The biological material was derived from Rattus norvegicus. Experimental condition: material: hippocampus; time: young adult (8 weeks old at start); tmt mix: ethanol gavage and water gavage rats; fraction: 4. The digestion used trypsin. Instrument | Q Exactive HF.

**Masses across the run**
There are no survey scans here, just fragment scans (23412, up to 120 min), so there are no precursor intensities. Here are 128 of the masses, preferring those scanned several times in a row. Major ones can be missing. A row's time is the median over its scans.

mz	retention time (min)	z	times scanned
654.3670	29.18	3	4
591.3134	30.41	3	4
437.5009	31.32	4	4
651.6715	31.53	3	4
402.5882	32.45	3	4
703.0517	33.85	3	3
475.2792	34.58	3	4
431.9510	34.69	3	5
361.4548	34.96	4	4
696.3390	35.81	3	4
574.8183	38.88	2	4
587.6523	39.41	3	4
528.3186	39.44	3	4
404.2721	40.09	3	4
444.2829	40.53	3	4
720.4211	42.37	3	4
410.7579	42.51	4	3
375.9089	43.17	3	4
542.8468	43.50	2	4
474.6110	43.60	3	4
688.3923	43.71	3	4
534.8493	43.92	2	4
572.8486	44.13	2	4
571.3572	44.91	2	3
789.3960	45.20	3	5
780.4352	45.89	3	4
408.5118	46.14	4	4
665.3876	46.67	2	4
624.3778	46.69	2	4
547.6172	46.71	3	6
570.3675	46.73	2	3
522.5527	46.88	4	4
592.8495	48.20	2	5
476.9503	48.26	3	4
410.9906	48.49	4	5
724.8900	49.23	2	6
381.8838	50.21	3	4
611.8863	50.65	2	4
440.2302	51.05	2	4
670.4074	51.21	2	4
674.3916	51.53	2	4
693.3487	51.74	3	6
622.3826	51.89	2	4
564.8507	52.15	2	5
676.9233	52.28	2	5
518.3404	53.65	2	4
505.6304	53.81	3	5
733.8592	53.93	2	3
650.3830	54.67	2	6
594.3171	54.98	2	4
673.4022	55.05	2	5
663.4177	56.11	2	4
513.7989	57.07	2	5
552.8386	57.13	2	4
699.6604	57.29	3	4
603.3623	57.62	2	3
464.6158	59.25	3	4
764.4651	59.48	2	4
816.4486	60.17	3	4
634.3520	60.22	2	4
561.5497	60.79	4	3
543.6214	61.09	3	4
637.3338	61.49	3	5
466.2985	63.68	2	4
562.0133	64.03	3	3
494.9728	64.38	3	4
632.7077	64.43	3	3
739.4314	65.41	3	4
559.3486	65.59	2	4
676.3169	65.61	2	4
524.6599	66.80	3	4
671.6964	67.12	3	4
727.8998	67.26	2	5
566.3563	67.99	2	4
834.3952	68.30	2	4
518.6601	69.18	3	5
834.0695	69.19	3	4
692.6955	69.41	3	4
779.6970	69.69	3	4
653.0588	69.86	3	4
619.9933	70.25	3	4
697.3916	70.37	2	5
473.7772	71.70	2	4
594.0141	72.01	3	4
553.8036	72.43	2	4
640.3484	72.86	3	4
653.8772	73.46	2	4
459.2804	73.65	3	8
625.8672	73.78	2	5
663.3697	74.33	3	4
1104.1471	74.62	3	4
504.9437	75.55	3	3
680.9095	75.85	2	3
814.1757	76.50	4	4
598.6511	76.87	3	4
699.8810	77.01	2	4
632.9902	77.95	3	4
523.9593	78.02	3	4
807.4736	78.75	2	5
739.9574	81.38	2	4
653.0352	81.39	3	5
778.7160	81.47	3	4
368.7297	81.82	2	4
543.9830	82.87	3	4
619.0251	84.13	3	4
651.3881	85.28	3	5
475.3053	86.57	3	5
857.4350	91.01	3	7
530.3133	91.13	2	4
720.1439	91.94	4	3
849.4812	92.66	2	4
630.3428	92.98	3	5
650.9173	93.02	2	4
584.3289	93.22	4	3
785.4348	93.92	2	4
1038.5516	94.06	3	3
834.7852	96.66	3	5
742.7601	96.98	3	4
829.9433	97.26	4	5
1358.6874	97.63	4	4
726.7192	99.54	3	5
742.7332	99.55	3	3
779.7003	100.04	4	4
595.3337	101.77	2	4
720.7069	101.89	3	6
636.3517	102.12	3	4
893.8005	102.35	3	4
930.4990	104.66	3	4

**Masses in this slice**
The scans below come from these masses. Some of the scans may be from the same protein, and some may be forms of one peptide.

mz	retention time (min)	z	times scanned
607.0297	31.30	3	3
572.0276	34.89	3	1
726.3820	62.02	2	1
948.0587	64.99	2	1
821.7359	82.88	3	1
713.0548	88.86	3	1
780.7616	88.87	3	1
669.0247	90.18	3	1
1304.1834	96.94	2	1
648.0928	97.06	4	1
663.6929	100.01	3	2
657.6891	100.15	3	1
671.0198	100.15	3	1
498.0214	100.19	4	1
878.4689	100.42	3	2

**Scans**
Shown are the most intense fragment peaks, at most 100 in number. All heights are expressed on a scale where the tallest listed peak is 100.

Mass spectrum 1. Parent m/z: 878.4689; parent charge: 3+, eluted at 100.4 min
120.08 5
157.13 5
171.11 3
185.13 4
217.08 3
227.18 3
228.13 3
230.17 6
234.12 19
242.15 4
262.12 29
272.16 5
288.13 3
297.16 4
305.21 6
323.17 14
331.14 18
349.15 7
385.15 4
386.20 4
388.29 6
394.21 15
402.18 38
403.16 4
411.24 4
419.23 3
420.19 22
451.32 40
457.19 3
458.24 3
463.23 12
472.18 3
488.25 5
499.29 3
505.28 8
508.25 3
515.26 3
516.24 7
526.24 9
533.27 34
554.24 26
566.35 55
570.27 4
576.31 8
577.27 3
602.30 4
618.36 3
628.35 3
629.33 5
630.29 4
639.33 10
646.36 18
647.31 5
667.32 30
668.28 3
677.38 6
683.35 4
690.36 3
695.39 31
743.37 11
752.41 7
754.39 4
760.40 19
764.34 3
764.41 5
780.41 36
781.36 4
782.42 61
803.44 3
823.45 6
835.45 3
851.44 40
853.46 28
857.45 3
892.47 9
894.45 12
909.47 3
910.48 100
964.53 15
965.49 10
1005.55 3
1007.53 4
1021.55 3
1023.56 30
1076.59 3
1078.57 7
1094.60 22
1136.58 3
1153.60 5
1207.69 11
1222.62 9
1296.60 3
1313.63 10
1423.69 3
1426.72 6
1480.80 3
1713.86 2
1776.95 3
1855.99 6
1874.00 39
Ranking:
1. NFSAIINPPQAC[Carbamidomethyl]ILAIGASEDK[TMTpro], probability 99%
From: Dihydrolipoyllysine-residue acetyltransferase component of pyruvate dehydrogenase complex, mitochondrial (Dlat, P08461)
Fragment annotation: imm F = 120.08, internal-AI-CO = 157.13, internal-IG = 171.11, internal-AI = 185.13, internal-SE = 217.08, internal-II = 227.18, internal-IN = 228.13, a2 = 234.12, internal-AIG = 242.15, b2 = 262.12, internal-SAI = 272.16, internal-PQA = 297.16, whole tag = 305.21, internal-PPQ = 323.17, b3-H2O = 331.14, b3 = 349.15, internal-PPQA = 394.21, b4-H2O = 402.18, b4-NH3 = 403.16, internal-FSAI = 419.23, b4 = 420.19, y1 = 451.32, internal-PQAC[Carbamidomethyl] = 457.19, internal-AC[Carbamidomethyl]IL = 458.24, a5 = 505.28, b5-H2O = 515.26, b5-NH3 = 516.24, b5 = 533.27, internal-PPQAC[Carbamidomethyl] = 554.24, y2 = 566.35, internal-PQAC[Carbamidomethyl]I = 570.27, a6 = 618.36, b6-H2O = 628.35, b6-NH3 = 629.33, b6 = 646.36, internal-PPQAC[Carbamidomethyl]I = 667.32, y3-H2O = 677.38, internal-PQAC[Carbamidomethyl]IL = 683.35, y3 = 695.39, b7-NH3 = 743.37, b7 = 760.40, y4-H2O = 764.41, y4 = 782.42, y5-H2O = 835.45, y5 = 853.46, b8 = 857.45, y6-H2O = 892.47, y6 = 910.48, y7-H2O = 1005.55, y7 = 1023.56, y8-H2O = 1076.59, y8 = 1094.60, b11-NH3 = 1136.58, b11 = 1153.60, y9 = 1207.69, b12-NH3 = 1296.60, b12 = 1313.63, b13 = 1426.72, y11 = 1480.80, y14 = 1776.95, y15-H2O = 1855.99, y15 = 1874.00

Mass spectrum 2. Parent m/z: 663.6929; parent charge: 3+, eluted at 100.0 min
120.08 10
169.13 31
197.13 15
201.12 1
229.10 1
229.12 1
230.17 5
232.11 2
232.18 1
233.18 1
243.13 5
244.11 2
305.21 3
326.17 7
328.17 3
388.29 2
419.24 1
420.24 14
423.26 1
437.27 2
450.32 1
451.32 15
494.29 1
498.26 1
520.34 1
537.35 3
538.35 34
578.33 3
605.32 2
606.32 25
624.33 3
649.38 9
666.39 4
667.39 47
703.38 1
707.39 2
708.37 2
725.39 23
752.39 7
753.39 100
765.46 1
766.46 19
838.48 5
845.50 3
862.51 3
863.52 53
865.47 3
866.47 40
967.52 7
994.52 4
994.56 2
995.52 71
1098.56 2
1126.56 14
Ranking:
1. [TMTpro]-DWFIEMPVESK[TMTpro], probability 99%
From: Microtubule-associated protein 2 (Map2, P15146)
Fragment annotation: imm F = 120.08, internal-PV-CO = 169.13, internal-PV = 197.13, internal-VE-CO = 201.12, internal-MP = 229.10, internal-VE = 229.12, internal-IE = 243.13, whole tag = 305.21, internal-PVE = 326.17, internal-MPV = 328.17, b1 = 420.24, y5-H2O²⁺ = 423.26, y1 = 451.32, y2-H2O = 520.34, y2 = 538.35, a2 = 578.33, b2 = 606.32, y3-H2O = 649.38, y3 = 667.39, a3 = 725.39, b3 = 753.39, y4 = 766.46, a4 = 838.48, y5-H2O = 845.50, y5 = 863.52, b4 = 866.47, a5 = 967.52, y6 = 994.56, b5 = 995.52, a6 = 1098.56, b6 = 1126.56

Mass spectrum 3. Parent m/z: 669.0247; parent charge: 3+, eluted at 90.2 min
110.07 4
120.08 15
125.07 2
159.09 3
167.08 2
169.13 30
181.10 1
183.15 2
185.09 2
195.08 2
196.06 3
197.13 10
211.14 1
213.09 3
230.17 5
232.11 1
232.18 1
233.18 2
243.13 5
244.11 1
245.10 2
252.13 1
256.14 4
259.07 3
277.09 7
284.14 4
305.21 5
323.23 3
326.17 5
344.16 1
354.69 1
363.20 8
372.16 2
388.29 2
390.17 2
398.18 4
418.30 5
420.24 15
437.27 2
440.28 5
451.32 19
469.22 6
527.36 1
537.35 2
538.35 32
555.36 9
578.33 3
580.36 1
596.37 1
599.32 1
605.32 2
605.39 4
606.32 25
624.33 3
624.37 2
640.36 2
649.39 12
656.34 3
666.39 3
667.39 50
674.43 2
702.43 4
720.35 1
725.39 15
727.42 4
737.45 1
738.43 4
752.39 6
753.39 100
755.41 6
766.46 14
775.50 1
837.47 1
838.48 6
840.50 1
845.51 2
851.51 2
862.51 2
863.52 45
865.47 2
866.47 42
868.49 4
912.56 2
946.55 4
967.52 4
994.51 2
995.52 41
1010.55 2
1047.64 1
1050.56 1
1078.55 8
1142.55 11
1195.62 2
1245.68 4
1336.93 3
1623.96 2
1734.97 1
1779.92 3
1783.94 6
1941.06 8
Compared with scan 2, this peptide measures about 16.00 Da heavier. The peaks in common include that scan's b3, b4, b5, y1, y2, y3, y4 and y5. Moved by the same mass: that scan's b6 to 1142.55, y6 to 1010.55.
Ranking:
1. [TMTpro]-DWFIEM[Oxidation]PVESK[TMTpro], probability 99%
From: Microtubule-associated protein 2 (Map2, P15146)
Fragment annotation: imm F = 120.08, imm W = 159.09, internal-PV-CO = 169.13, internal-PV = 197.13, internal-IE = 243.13, internal-M[Oxidation]P = 245.10, internal-EM[Oxidation]-H2O = 259.07, internal-EM[Oxidation] = 277.09, whole tag = 305.21, internal-PVE = 326.17, internal-M[Oxidation]PV = 344.16, internal-IEM[Oxidation]-H2O = 372.16, internal-IEM[Oxidation] = 390.17, b1 = 420.24, y1 = 451.32, y2 = 538.35, a2 = 578.33, b2 = 606.32, y3-H2O = 649.39, y3 = 667.39, a3 = 725.39, b3 = 753.39, y4 = 766.46, a4 = 838.48, y5-H2O = 845.51, y5 = 863.52, b4 = 866.47, y6-CH4SO = 946.55, a5 = 967.52, b5 = 995.52, y6 = 1010.55, b6-CH4SO = 1078.55, b6 = 1142.55

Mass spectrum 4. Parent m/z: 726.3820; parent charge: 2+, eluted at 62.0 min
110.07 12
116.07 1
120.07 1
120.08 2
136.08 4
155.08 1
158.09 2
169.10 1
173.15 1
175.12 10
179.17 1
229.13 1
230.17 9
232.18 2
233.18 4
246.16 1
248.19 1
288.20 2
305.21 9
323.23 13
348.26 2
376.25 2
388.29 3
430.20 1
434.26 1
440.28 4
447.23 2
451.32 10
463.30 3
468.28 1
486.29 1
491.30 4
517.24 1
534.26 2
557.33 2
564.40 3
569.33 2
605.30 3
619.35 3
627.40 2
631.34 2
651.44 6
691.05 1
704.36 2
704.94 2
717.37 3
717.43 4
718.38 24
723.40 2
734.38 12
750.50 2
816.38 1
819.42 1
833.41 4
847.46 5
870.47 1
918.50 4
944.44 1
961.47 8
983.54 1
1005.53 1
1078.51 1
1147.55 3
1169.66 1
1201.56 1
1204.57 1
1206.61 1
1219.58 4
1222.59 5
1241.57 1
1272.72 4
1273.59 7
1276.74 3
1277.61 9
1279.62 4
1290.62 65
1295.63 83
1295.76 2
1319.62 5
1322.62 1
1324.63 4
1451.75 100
Ranking:
1. [TMTpro]-WQDLASGGSAR, probability 99%
From: Cytochrome P450 4F4 (Cyp4f4, P51869)
Fragment annotation: y1-NH3 = 158.09, y1 = 175.12, y2-NH3 = 229.13, y2 = 246.16, whole tag = 305.21, y5-NH3 = 430.20, y5 = 447.23, a1 = 463.30, b1 = 491.30, y6-NH3 = 517.24, y6 = 534.26, y7 = 605.30, b2 = 619.35, prec-H2O²⁺ = 717.37, y8 = 718.38, b3 = 734.38, y9-NH3 = 816.38, y9 = 833.41, b4 = 847.46, b5 = 918.50, y10-NH3 = 944.44, y10 = 961.47, b6 = 1005.53, b9 = 1206.61, prec = 1451.75

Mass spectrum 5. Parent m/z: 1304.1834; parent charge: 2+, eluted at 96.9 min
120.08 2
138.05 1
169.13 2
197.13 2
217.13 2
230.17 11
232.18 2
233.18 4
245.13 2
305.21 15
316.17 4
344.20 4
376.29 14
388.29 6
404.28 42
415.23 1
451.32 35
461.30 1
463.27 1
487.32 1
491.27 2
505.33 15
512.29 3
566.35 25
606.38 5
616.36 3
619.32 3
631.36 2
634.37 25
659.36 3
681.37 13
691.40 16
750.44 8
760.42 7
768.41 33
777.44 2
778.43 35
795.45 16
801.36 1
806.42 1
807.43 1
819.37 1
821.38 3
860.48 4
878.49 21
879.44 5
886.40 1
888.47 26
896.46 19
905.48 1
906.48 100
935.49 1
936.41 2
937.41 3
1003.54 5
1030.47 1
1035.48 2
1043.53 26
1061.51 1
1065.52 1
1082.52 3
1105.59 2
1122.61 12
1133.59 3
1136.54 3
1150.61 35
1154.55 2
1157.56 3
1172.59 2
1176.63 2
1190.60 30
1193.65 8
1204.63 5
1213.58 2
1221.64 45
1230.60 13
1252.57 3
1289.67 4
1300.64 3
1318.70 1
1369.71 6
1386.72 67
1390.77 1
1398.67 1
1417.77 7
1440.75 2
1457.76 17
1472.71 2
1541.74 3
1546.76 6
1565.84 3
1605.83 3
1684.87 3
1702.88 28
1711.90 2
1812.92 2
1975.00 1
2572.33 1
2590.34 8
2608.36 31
Ranking:
1. [TMTpro]-VTEGSQPFAPVFFQSDDK[TMTpro], probability 99%
From: Microtubule-associated protein 2 (Map2, P15146)
Fragment annotation: imm F = 120.08, internal-PV-CO = 169.13, internal-PV = 197.13, internal-PF-CO = 217.13, internal-PF = 245.13, whole tag = 305.21, internal-PFA = 316.17, internal-PVF = 344.20, a1 = 376.29, b1 = 404.28, internal-FAPV = 415.23, y1 = 451.32, b2-H2O = 487.32, internal-PVFF = 491.27, b2 = 505.33, internal-PFAPV = 512.29, y2 = 566.35, a3 = 606.38, b3-H2O = 616.36, internal-PVFFQ = 619.32, b3 = 634.37, internal-PFAPVF = 659.36, y3 = 681.37, b4 = 691.40, a5 = 750.44, b5-H2O = 760.42, y4 = 768.41, b5 = 778.43, a6 = 878.49, y5-NH3 = 879.44, b6-H2O = 888.47, y5 = 896.46, b6 = 906.48, b7 = 1003.54, y6 = 1043.53, a8 = 1122.61, b8 = 1150.61, y7-H2O = 1172.59, y7 = 1190.60, a9 = 1193.65, b9-NH3 = 1204.63, b9 = 1221.64, y8 = 1289.67, b10 = 1318.70, y9-NH3 = 1369.71, y9 = 1386.72, b11 = 1417.77, y10 = 1457.76, b13 = 1711.90, y13-NH3 = 1812.92

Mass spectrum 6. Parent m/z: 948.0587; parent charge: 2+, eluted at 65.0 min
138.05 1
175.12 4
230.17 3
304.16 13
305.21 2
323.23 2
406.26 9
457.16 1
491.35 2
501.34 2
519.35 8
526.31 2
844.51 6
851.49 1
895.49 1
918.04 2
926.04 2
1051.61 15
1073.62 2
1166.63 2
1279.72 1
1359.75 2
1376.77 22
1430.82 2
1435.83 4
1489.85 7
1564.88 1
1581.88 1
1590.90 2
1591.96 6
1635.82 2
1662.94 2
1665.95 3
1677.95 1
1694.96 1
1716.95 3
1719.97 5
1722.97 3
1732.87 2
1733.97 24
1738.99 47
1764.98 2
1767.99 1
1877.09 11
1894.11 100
Ranking:
1. [TMTpro]-TLPLDTVK[TMTpro]DER, probability 99%
From: Microtubule-associated protein 2 (Map2, P15146)
Fragment annotation: y1 = 175.12, y2 = 304.16, whole tag = 305.21, b1 = 406.26, a2 = 491.35, b2-H2O = 501.34, b2 = 519.35, y6²⁺ = 526.31, b5 = 844.51, y4 = 851.49, y6 = 1051.61, y7 = 1166.63, y8 = 1279.72, y9-NH3 = 1359.75, y9 = 1376.77, y10 = 1489.85, b9 = 1591.96

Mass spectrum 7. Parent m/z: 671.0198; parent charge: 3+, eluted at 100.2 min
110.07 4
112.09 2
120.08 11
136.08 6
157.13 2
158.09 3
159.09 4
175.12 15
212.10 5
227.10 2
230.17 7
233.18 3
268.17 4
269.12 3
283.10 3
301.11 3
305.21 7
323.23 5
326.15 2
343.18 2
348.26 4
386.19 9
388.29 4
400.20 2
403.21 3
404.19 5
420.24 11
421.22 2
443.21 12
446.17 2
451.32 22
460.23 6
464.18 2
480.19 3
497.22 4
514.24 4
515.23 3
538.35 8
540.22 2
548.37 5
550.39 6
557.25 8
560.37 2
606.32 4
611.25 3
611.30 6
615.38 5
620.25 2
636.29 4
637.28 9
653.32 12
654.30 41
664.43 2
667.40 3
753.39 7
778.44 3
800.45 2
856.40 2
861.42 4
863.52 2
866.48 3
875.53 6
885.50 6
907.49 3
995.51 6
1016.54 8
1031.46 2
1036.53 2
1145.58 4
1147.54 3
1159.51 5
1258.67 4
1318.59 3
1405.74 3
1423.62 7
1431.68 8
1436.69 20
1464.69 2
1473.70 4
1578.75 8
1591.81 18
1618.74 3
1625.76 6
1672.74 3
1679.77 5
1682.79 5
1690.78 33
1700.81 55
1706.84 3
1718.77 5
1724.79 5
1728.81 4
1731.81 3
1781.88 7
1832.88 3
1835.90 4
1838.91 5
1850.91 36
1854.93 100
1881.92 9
Against scan 2, this peptide measures about 21.98 Da heavier. Shared peaks include scan 2's b1, b2, b3, b4, b5, y1 and y2. Shifted by that mass: scan 2's y5 to 885.50, y6 to 1016.54.
Ranking:
1. [TMTpro]-DWFIEMPVESK[TMTpro] and a sodium ion in place of a proton (+21.982 Da), position not fixed by the fragments, probability 90%
From: Microtubule-associated protein 2 (Map2, P15146)
Fragment annotation: imm F = 120.08, imm W = 159.09, whole tag = 305.21, b1 = 420.24, y1 = 451.32, y2 = 538.35, b2 = 606.32, b3 = 753.39, b4 = 866.48, y5 = 885.50, b5 = 995.51, y6 = 1016.54, y7 = 1145.58, y8 = 1258.67, y9 = 1405.74, b9 = 1473.70, y10 = 1591.81

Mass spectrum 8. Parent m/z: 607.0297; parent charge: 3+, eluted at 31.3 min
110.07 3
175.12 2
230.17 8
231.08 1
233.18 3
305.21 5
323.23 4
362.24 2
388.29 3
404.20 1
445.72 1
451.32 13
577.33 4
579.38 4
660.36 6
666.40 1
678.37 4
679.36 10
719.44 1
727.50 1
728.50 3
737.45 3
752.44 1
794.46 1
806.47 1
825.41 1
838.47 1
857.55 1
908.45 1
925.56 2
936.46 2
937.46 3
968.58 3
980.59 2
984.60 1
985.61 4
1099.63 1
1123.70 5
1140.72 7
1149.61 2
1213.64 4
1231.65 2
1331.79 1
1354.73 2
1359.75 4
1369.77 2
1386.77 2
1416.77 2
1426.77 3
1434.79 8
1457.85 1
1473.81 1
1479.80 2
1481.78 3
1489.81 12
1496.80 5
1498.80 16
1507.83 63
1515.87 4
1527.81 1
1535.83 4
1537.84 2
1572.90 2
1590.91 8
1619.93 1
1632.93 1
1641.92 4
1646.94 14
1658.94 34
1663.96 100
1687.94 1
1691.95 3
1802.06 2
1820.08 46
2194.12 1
Ranking:
1. [TMTpro]-GTTDQEK[TMTpro]K[TMTpro], probability 90%
From: Microtubule-associated protein 2 (Map2, P15146)
Fragment annotation: whole tag = 305.21, b1 = 362.24, y1 = 451.32, b4 = 679.36, b6 = 936.46, y4-NH3 = 1123.70, y4 = 1140.72, y7 = 1457.85

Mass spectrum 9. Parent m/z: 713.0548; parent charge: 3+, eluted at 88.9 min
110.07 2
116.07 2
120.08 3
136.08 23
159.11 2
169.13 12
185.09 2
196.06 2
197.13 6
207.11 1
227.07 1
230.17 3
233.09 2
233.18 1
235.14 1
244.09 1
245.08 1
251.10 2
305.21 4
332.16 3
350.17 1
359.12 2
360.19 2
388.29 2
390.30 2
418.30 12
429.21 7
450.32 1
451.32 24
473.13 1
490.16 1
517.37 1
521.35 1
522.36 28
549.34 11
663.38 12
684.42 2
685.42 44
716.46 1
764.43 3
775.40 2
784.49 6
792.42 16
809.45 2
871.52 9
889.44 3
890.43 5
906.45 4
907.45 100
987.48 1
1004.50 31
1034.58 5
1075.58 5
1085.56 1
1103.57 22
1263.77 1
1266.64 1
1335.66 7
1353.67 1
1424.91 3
Ranking:
1. [TMTpro]-LMNEDPVYSVYAK[TMTpro], probability 99%
From: RCG55706 (Stam, A0A0G2K9W6)
Fragment annotation: imm Y = 136.08, internal-PV-CO = 169.13, internal-PV = 197.13, internal-ED-H2O = 227.07, internal-YS-H2O = 233.09, internal-NE = 244.09, internal-ED = 245.08, internal-YS = 251.10, whole tag = 305.21, internal-VYS-H2O = 332.16, internal-VYS = 350.17, internal-NED = 359.12, internal-PVY = 360.19, a1 = 390.30, b1 = 418.30, y1 = 451.32, internal-MNED = 490.16, y2 = 522.36, b2 = 549.34, b3 = 663.38, y3 = 685.42, a4 = 764.43, b4-NH3 = 775.40, y4 = 784.49, b4 = 792.42, y5 = 871.52, b5-H2O = 889.44, b5-NH3 = 890.43, b5 = 907.45, b6-NH3 = 987.48, b6 = 1004.50, y6 = 1034.58, a7 = 1075.58, b7-H2O = 1085.56, b7 = 1103.57, b8 = 1266.64, b9-H2O = 1335.66, b9 = 1353.67

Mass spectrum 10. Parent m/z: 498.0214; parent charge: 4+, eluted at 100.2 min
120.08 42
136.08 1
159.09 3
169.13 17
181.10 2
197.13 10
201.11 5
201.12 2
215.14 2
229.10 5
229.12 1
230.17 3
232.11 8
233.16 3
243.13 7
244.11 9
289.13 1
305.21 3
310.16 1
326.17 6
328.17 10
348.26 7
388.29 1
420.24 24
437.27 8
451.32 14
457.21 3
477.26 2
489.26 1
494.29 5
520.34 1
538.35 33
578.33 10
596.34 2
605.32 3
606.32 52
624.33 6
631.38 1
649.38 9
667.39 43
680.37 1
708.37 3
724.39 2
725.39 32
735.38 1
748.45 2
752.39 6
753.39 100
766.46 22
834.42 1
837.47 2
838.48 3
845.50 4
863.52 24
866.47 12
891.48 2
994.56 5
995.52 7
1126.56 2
The same neutral mass as scan 2, at another charge and at about the same time. Shared peaks include scan 2's b5, b6, y1, y2, y3, y4, y5 and y6.
Ranking:
1. [TMTpro]-DWFIEMPVESK[TMTpro], probability 99%
From: Microtubule-associated protein 2 (Map2, P15146)
Fragment annotation: imm F = 120.08, imm W = 159.09, internal-PV-CO = 169.13, internal-PV = 197.13, internal-MP-CO = 201.11, internal-VE-CO = 201.12, internal-IE-CO = 215.14, internal-MP = 229.10, internal-VE = 229.12, internal-IE = 243.13, whole tag = 305.21, internal-PVE = 326.17, internal-MPV = 328.17, b1 = 420.24, y1 = 451.32, internal-EMPV = 457.21, y2-H2O = 520.34, y2 = 538.35, a2 = 578.33, b2 = 606.32, y3-H2O = 649.38, y3 = 667.39, a3 = 725.39, b3-H2O = 735.38, y4-H2O = 748.45, b3 = 753.39, y4 = 766.46, a4 = 838.48, y5-H2O = 845.50, y5 = 863.52, b4 = 866.47, y6 = 994.56, b5 = 995.52, b6 = 1126.56

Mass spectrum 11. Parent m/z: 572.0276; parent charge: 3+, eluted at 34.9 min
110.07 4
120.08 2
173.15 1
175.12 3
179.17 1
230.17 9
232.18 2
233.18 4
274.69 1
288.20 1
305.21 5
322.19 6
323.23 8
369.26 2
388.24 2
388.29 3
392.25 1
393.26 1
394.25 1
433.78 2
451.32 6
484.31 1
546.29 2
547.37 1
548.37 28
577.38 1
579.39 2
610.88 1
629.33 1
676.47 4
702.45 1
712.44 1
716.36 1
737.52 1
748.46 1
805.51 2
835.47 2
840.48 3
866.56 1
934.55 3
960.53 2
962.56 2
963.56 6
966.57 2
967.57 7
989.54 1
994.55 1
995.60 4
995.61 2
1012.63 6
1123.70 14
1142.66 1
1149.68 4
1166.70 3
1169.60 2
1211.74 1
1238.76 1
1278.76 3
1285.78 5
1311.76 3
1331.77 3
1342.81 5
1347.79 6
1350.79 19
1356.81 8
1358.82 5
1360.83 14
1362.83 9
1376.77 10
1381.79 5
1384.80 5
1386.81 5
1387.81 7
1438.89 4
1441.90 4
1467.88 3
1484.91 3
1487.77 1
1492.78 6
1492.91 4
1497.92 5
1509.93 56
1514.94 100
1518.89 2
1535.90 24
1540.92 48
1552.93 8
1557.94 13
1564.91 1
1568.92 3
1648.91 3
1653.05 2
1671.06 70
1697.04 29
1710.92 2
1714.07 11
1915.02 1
Ranking:
1. [TMTpro]-K[TMTpro]ETAQPK[TMTpro], probability 85%
From: Protein inturned (Intu, D4ACE5)
Fragment annotation: y2²⁺ = 274.69, whole tag = 305.21, b1²⁺ = 369.26, b2²⁺ = 433.78, y1 = 451.32, b3²⁺ = 484.31, y2 = 548.37, b1 = 737.52, b2 = 866.56, y6-NH3 = 960.53, b5-NH3 = 1149.68, b5 = 1166.70, prec = 1714.07

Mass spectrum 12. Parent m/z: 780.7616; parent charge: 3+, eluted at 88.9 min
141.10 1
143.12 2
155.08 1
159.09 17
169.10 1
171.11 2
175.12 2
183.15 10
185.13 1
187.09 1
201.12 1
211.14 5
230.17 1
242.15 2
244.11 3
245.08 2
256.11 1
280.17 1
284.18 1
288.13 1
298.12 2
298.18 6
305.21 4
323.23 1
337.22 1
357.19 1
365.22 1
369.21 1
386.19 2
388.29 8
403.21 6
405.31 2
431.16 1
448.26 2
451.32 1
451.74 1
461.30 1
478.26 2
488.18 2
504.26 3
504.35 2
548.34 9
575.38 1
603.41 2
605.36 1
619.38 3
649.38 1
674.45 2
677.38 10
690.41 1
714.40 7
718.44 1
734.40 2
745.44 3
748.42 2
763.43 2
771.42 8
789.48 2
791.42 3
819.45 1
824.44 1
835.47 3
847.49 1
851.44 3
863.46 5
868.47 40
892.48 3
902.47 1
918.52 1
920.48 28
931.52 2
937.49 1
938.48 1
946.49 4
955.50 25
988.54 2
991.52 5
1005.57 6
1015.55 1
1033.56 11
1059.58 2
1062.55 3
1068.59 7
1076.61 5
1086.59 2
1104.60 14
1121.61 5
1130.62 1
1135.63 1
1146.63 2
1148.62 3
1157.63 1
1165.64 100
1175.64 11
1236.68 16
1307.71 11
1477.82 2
Ranking:
1. K[TMTpro]DEWGLAAPISPGPLTPMR, probability 99%
From: Microtubule-associated protein 2 (Map2, P15146)
Fragment annotation: internal-AP-CO = 141.10, internal-GL-CO = 143.12, internal-PG = 155.08, imm W = 159.09, internal-AP = 169.10, internal-GL = 171.11, y1 = 175.12, internal-PI-CO = 183.15, internal-LA = 185.13, internal-IS = 201.12, internal-PI = 211.14, internal-GLA = 242.15, internal-WG = 244.11, internal-DE = 245.08, internal-PIS-H2O = 280.17, internal-PIS = 298.18, whole tag = 305.21, internal-WGL = 357.19, internal-PGPL = 365.22, internal-APIS = 369.21, y3-NH3 = 386.19, y3 = 403.21, a1 = 405.31, internal-DEW = 431.16, b5-H2O²⁺ = 451.74, y9²⁺ = 478.26, internal-DEWG = 488.18, y4 = 504.26, b2 = 548.34, a3 = 649.38, b3 = 677.38, y6 = 714.40, y7 = 771.42, a4 = 835.47, y8-NH3 = 851.44, b4 = 863.46, y8 = 868.47, a5 = 892.48, b5-H2O = 902.47, b5 = 920.48, y9-H2O = 937.49, y9-NH3 = 938.48, y9 = 955.50, a6 = 1005.57, b6-H2O = 1015.55, b6 = 1033.56, y10 = 1068.59, a7 = 1076.61, b7-H2O = 1086.59, b7 = 1104.60, y11-NH3 = 1148.62, b8-H2O = 1157.63, y11 = 1165.64, b8 = 1175.64, y12 = 1236.68, y13 = 1307.71, y15 = 1477.82

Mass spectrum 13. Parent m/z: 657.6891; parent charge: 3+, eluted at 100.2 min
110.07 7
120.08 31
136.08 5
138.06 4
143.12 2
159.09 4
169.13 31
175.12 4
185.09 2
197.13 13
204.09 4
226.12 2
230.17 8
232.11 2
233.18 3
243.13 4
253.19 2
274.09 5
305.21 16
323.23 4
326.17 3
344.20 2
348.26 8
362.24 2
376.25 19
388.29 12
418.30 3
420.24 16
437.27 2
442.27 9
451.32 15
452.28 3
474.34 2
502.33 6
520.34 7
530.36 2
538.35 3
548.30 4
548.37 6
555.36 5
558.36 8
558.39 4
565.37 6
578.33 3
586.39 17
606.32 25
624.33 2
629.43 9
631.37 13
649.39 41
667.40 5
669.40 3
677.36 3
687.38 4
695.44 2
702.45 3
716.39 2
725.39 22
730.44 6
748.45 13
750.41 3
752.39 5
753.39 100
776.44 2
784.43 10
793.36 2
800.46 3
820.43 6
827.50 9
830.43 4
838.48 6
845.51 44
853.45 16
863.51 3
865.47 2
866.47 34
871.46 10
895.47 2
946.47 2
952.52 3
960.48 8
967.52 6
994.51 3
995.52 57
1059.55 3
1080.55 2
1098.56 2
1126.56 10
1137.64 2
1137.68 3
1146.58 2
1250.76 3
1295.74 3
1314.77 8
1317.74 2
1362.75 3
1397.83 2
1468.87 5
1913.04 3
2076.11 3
Ranking: not identified

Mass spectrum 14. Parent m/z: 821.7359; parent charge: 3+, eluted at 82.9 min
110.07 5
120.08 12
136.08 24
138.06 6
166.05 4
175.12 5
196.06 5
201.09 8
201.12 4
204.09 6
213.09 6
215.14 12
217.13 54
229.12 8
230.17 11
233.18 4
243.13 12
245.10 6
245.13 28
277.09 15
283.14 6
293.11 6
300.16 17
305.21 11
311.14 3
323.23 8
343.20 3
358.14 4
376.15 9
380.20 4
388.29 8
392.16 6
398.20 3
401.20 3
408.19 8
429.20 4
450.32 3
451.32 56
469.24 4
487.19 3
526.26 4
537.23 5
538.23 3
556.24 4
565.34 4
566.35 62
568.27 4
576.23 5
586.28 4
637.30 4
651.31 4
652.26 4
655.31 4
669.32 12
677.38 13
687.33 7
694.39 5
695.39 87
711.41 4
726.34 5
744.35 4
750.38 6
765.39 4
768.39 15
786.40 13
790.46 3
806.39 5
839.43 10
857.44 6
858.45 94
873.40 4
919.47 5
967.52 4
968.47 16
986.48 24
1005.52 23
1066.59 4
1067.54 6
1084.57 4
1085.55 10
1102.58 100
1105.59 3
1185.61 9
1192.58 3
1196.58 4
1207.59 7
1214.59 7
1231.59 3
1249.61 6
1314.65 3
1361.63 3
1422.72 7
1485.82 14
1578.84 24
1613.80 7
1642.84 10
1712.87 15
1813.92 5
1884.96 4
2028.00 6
Ranking:
1. LEGAGSATVAEVEM[Oxidation]PFYEDK[TMTpro], probability 99%
From: Microtubule-associated protein 2 (Map2, P15146)
Fragment annotation: imm F = 120.08, imm Y = 136.08, internal-AE = 201.09, internal-TV = 201.12, a2 = 215.14, internal-PF-CO = 217.13, internal-EV = 229.12, b2 = 243.13, internal-M[Oxidation]P = 245.10, internal-PF = 245.13, internal-EM[Oxidation] = 277.09, internal-FY-CO = 283.14, internal-YE = 293.11, b3 = 300.16, whole tag = 305.21, internal-FY = 311.14, internal-ATVA = 343.20, internal-VEM[Oxidation]-H2O = 358.14, internal-VEM[Oxidation] = 376.15, internal-M[Oxidation]PF = 392.16, internal-TVAE = 401.20, internal-PFY = 408.19, internal-AEVE = 429.20, y1 = 451.32, internal-PFYE = 537.23, y2 = 566.35, b7-H2O = 568.27, b7 = 586.28, internal-PFYED = 652.26, b8-H2O = 669.32, y3-H2O = 677.38, b8 = 687.33, y3 = 695.39, b9-H2O = 768.39, b9 = 786.40, b10-H2O = 839.43, b10 = 857.44, y4 = 858.45, b11-H2O = 968.47, b11 = 986.48, y5 = 1005.52, b12-H2O = 1067.54, y6-H2O = 1084.57, b12 = 1085.55, y6 = 1102.58, y7-CH4SO = 1185.61, b13-H2O = 1196.58, b13 = 1214.59, y7-H2O = 1231.59, y7 = 1249.61, y8-CH4SO = 1314.65, b14 = 1361.63, y11-CH4SO = 1613.80, y12-CH4SO = 1712.87, y13-CH4SO = 1813.92, y14-CH4SO = 1884.96

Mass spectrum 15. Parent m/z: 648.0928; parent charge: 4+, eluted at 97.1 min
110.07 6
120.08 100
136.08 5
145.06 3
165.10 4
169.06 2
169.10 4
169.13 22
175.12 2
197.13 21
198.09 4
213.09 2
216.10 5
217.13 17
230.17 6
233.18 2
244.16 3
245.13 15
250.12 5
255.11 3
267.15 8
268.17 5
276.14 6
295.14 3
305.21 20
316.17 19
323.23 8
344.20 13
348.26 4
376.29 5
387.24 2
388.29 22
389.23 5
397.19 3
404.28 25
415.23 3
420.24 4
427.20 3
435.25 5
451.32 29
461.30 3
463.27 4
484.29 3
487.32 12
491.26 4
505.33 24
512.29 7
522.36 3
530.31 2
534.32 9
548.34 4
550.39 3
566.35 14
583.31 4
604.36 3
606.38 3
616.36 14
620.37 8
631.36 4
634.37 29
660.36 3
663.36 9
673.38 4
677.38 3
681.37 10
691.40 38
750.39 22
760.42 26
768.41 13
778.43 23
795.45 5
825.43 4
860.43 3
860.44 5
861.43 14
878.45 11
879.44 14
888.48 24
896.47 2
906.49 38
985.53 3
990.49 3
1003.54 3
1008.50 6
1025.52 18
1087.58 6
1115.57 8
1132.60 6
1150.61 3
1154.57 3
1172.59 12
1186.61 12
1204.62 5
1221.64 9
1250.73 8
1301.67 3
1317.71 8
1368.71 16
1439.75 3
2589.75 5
Ranking: none found

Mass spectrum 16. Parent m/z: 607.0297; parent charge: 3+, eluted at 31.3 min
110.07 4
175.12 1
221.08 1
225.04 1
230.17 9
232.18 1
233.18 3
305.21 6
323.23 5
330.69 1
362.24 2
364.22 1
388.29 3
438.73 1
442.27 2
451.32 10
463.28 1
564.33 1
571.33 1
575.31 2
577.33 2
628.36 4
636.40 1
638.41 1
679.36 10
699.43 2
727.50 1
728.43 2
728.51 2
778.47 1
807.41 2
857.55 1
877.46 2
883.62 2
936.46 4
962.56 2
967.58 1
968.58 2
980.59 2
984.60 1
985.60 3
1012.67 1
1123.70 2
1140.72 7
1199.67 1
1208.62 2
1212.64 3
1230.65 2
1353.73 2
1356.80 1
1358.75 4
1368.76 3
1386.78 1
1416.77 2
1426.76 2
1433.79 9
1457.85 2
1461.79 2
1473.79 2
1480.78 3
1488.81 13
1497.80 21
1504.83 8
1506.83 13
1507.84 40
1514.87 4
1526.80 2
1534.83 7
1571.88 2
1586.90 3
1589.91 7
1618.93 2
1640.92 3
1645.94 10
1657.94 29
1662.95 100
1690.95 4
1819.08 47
The same precursor as scan 8 and at about the same time. Shared peaks include scan 8's b1, b4, b6, y1, y4 and y7.
Ranking:
1. [TMTpro]-GTTDQEK[TMTpro]K[TMTpro], probability 90%
From: Microtubule-associated protein 2 (Map2, P15146)
Fragment annotation: whole tag = 305.21, b1 = 362.24, y1 = 451.32, b2 = 463.28, b3 = 564.33, b4 = 679.36, b5 = 807.41, y2 = 883.62, b6 = 936.46, y3 = 1012.67, y4-NH3 = 1123.70, y4 = 1140.72, y6 = 1356.80, b7 = 1368.76, y7 = 1457.85, prec = 1819.08

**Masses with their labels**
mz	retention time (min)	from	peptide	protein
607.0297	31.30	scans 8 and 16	[TMTpro]-GTTDQEK[TMTpro]K[TMTpro]	Map2
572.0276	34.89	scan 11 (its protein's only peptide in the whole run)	[TMTpro]-K[TMTpro]ETAQPK[TMTpro]	Intu (rests on one peptide)
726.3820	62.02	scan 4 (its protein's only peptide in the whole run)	[TMTpro]-WQDLASGGSAR	Cyp4f4 (rests on one peptide)
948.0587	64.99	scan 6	[TMTpro]-TLPLDTVK[TMTpro]DER	Map2
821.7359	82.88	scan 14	LEGAGSATVAEVEM[Oxidation]PFYEDK[TMTpro]	Map2
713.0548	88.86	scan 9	[TMTpro]-LMNEDPVYSVYAK[TMTpro]	Stam
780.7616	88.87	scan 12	K[TMTpro]DEWGLAAPISPGPLTPMR	Map2
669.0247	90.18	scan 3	[TMTpro]-DWFIEM[Oxidation]PVESK[TMTpro]	Map2
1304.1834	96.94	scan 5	[TMTpro]-VTEGSQPFAPVFFQSDDK[TMTpro]	Map2
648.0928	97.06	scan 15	unknown	-
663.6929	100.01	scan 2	[TMTpro]-DWFIEMPVESK[TMTpro]	Map2
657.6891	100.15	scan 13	unknown	-
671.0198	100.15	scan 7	[TMTpro]-DWFIEMPVESK[TMTpro] with a sodium ion in place of a proton (+21.982 Da); the site is not settled	Map2
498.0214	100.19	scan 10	[TMTpro]-DWFIEMPVESK[TMTpro]	Map2
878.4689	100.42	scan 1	NFSAIINPPQAC[Carbamidomethyl]ILAIGASEDK[TMTpro]	Dlat

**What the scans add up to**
- Scans 2, 3, 5, 6, 7, 8, 10, 12, 14 and 16: 6 peptides of Microtubule-associated protein 2 (Map2, P15146). These scans cover residues 264-293, 323-351, 414-421 and 547-566 of its 1861 residues.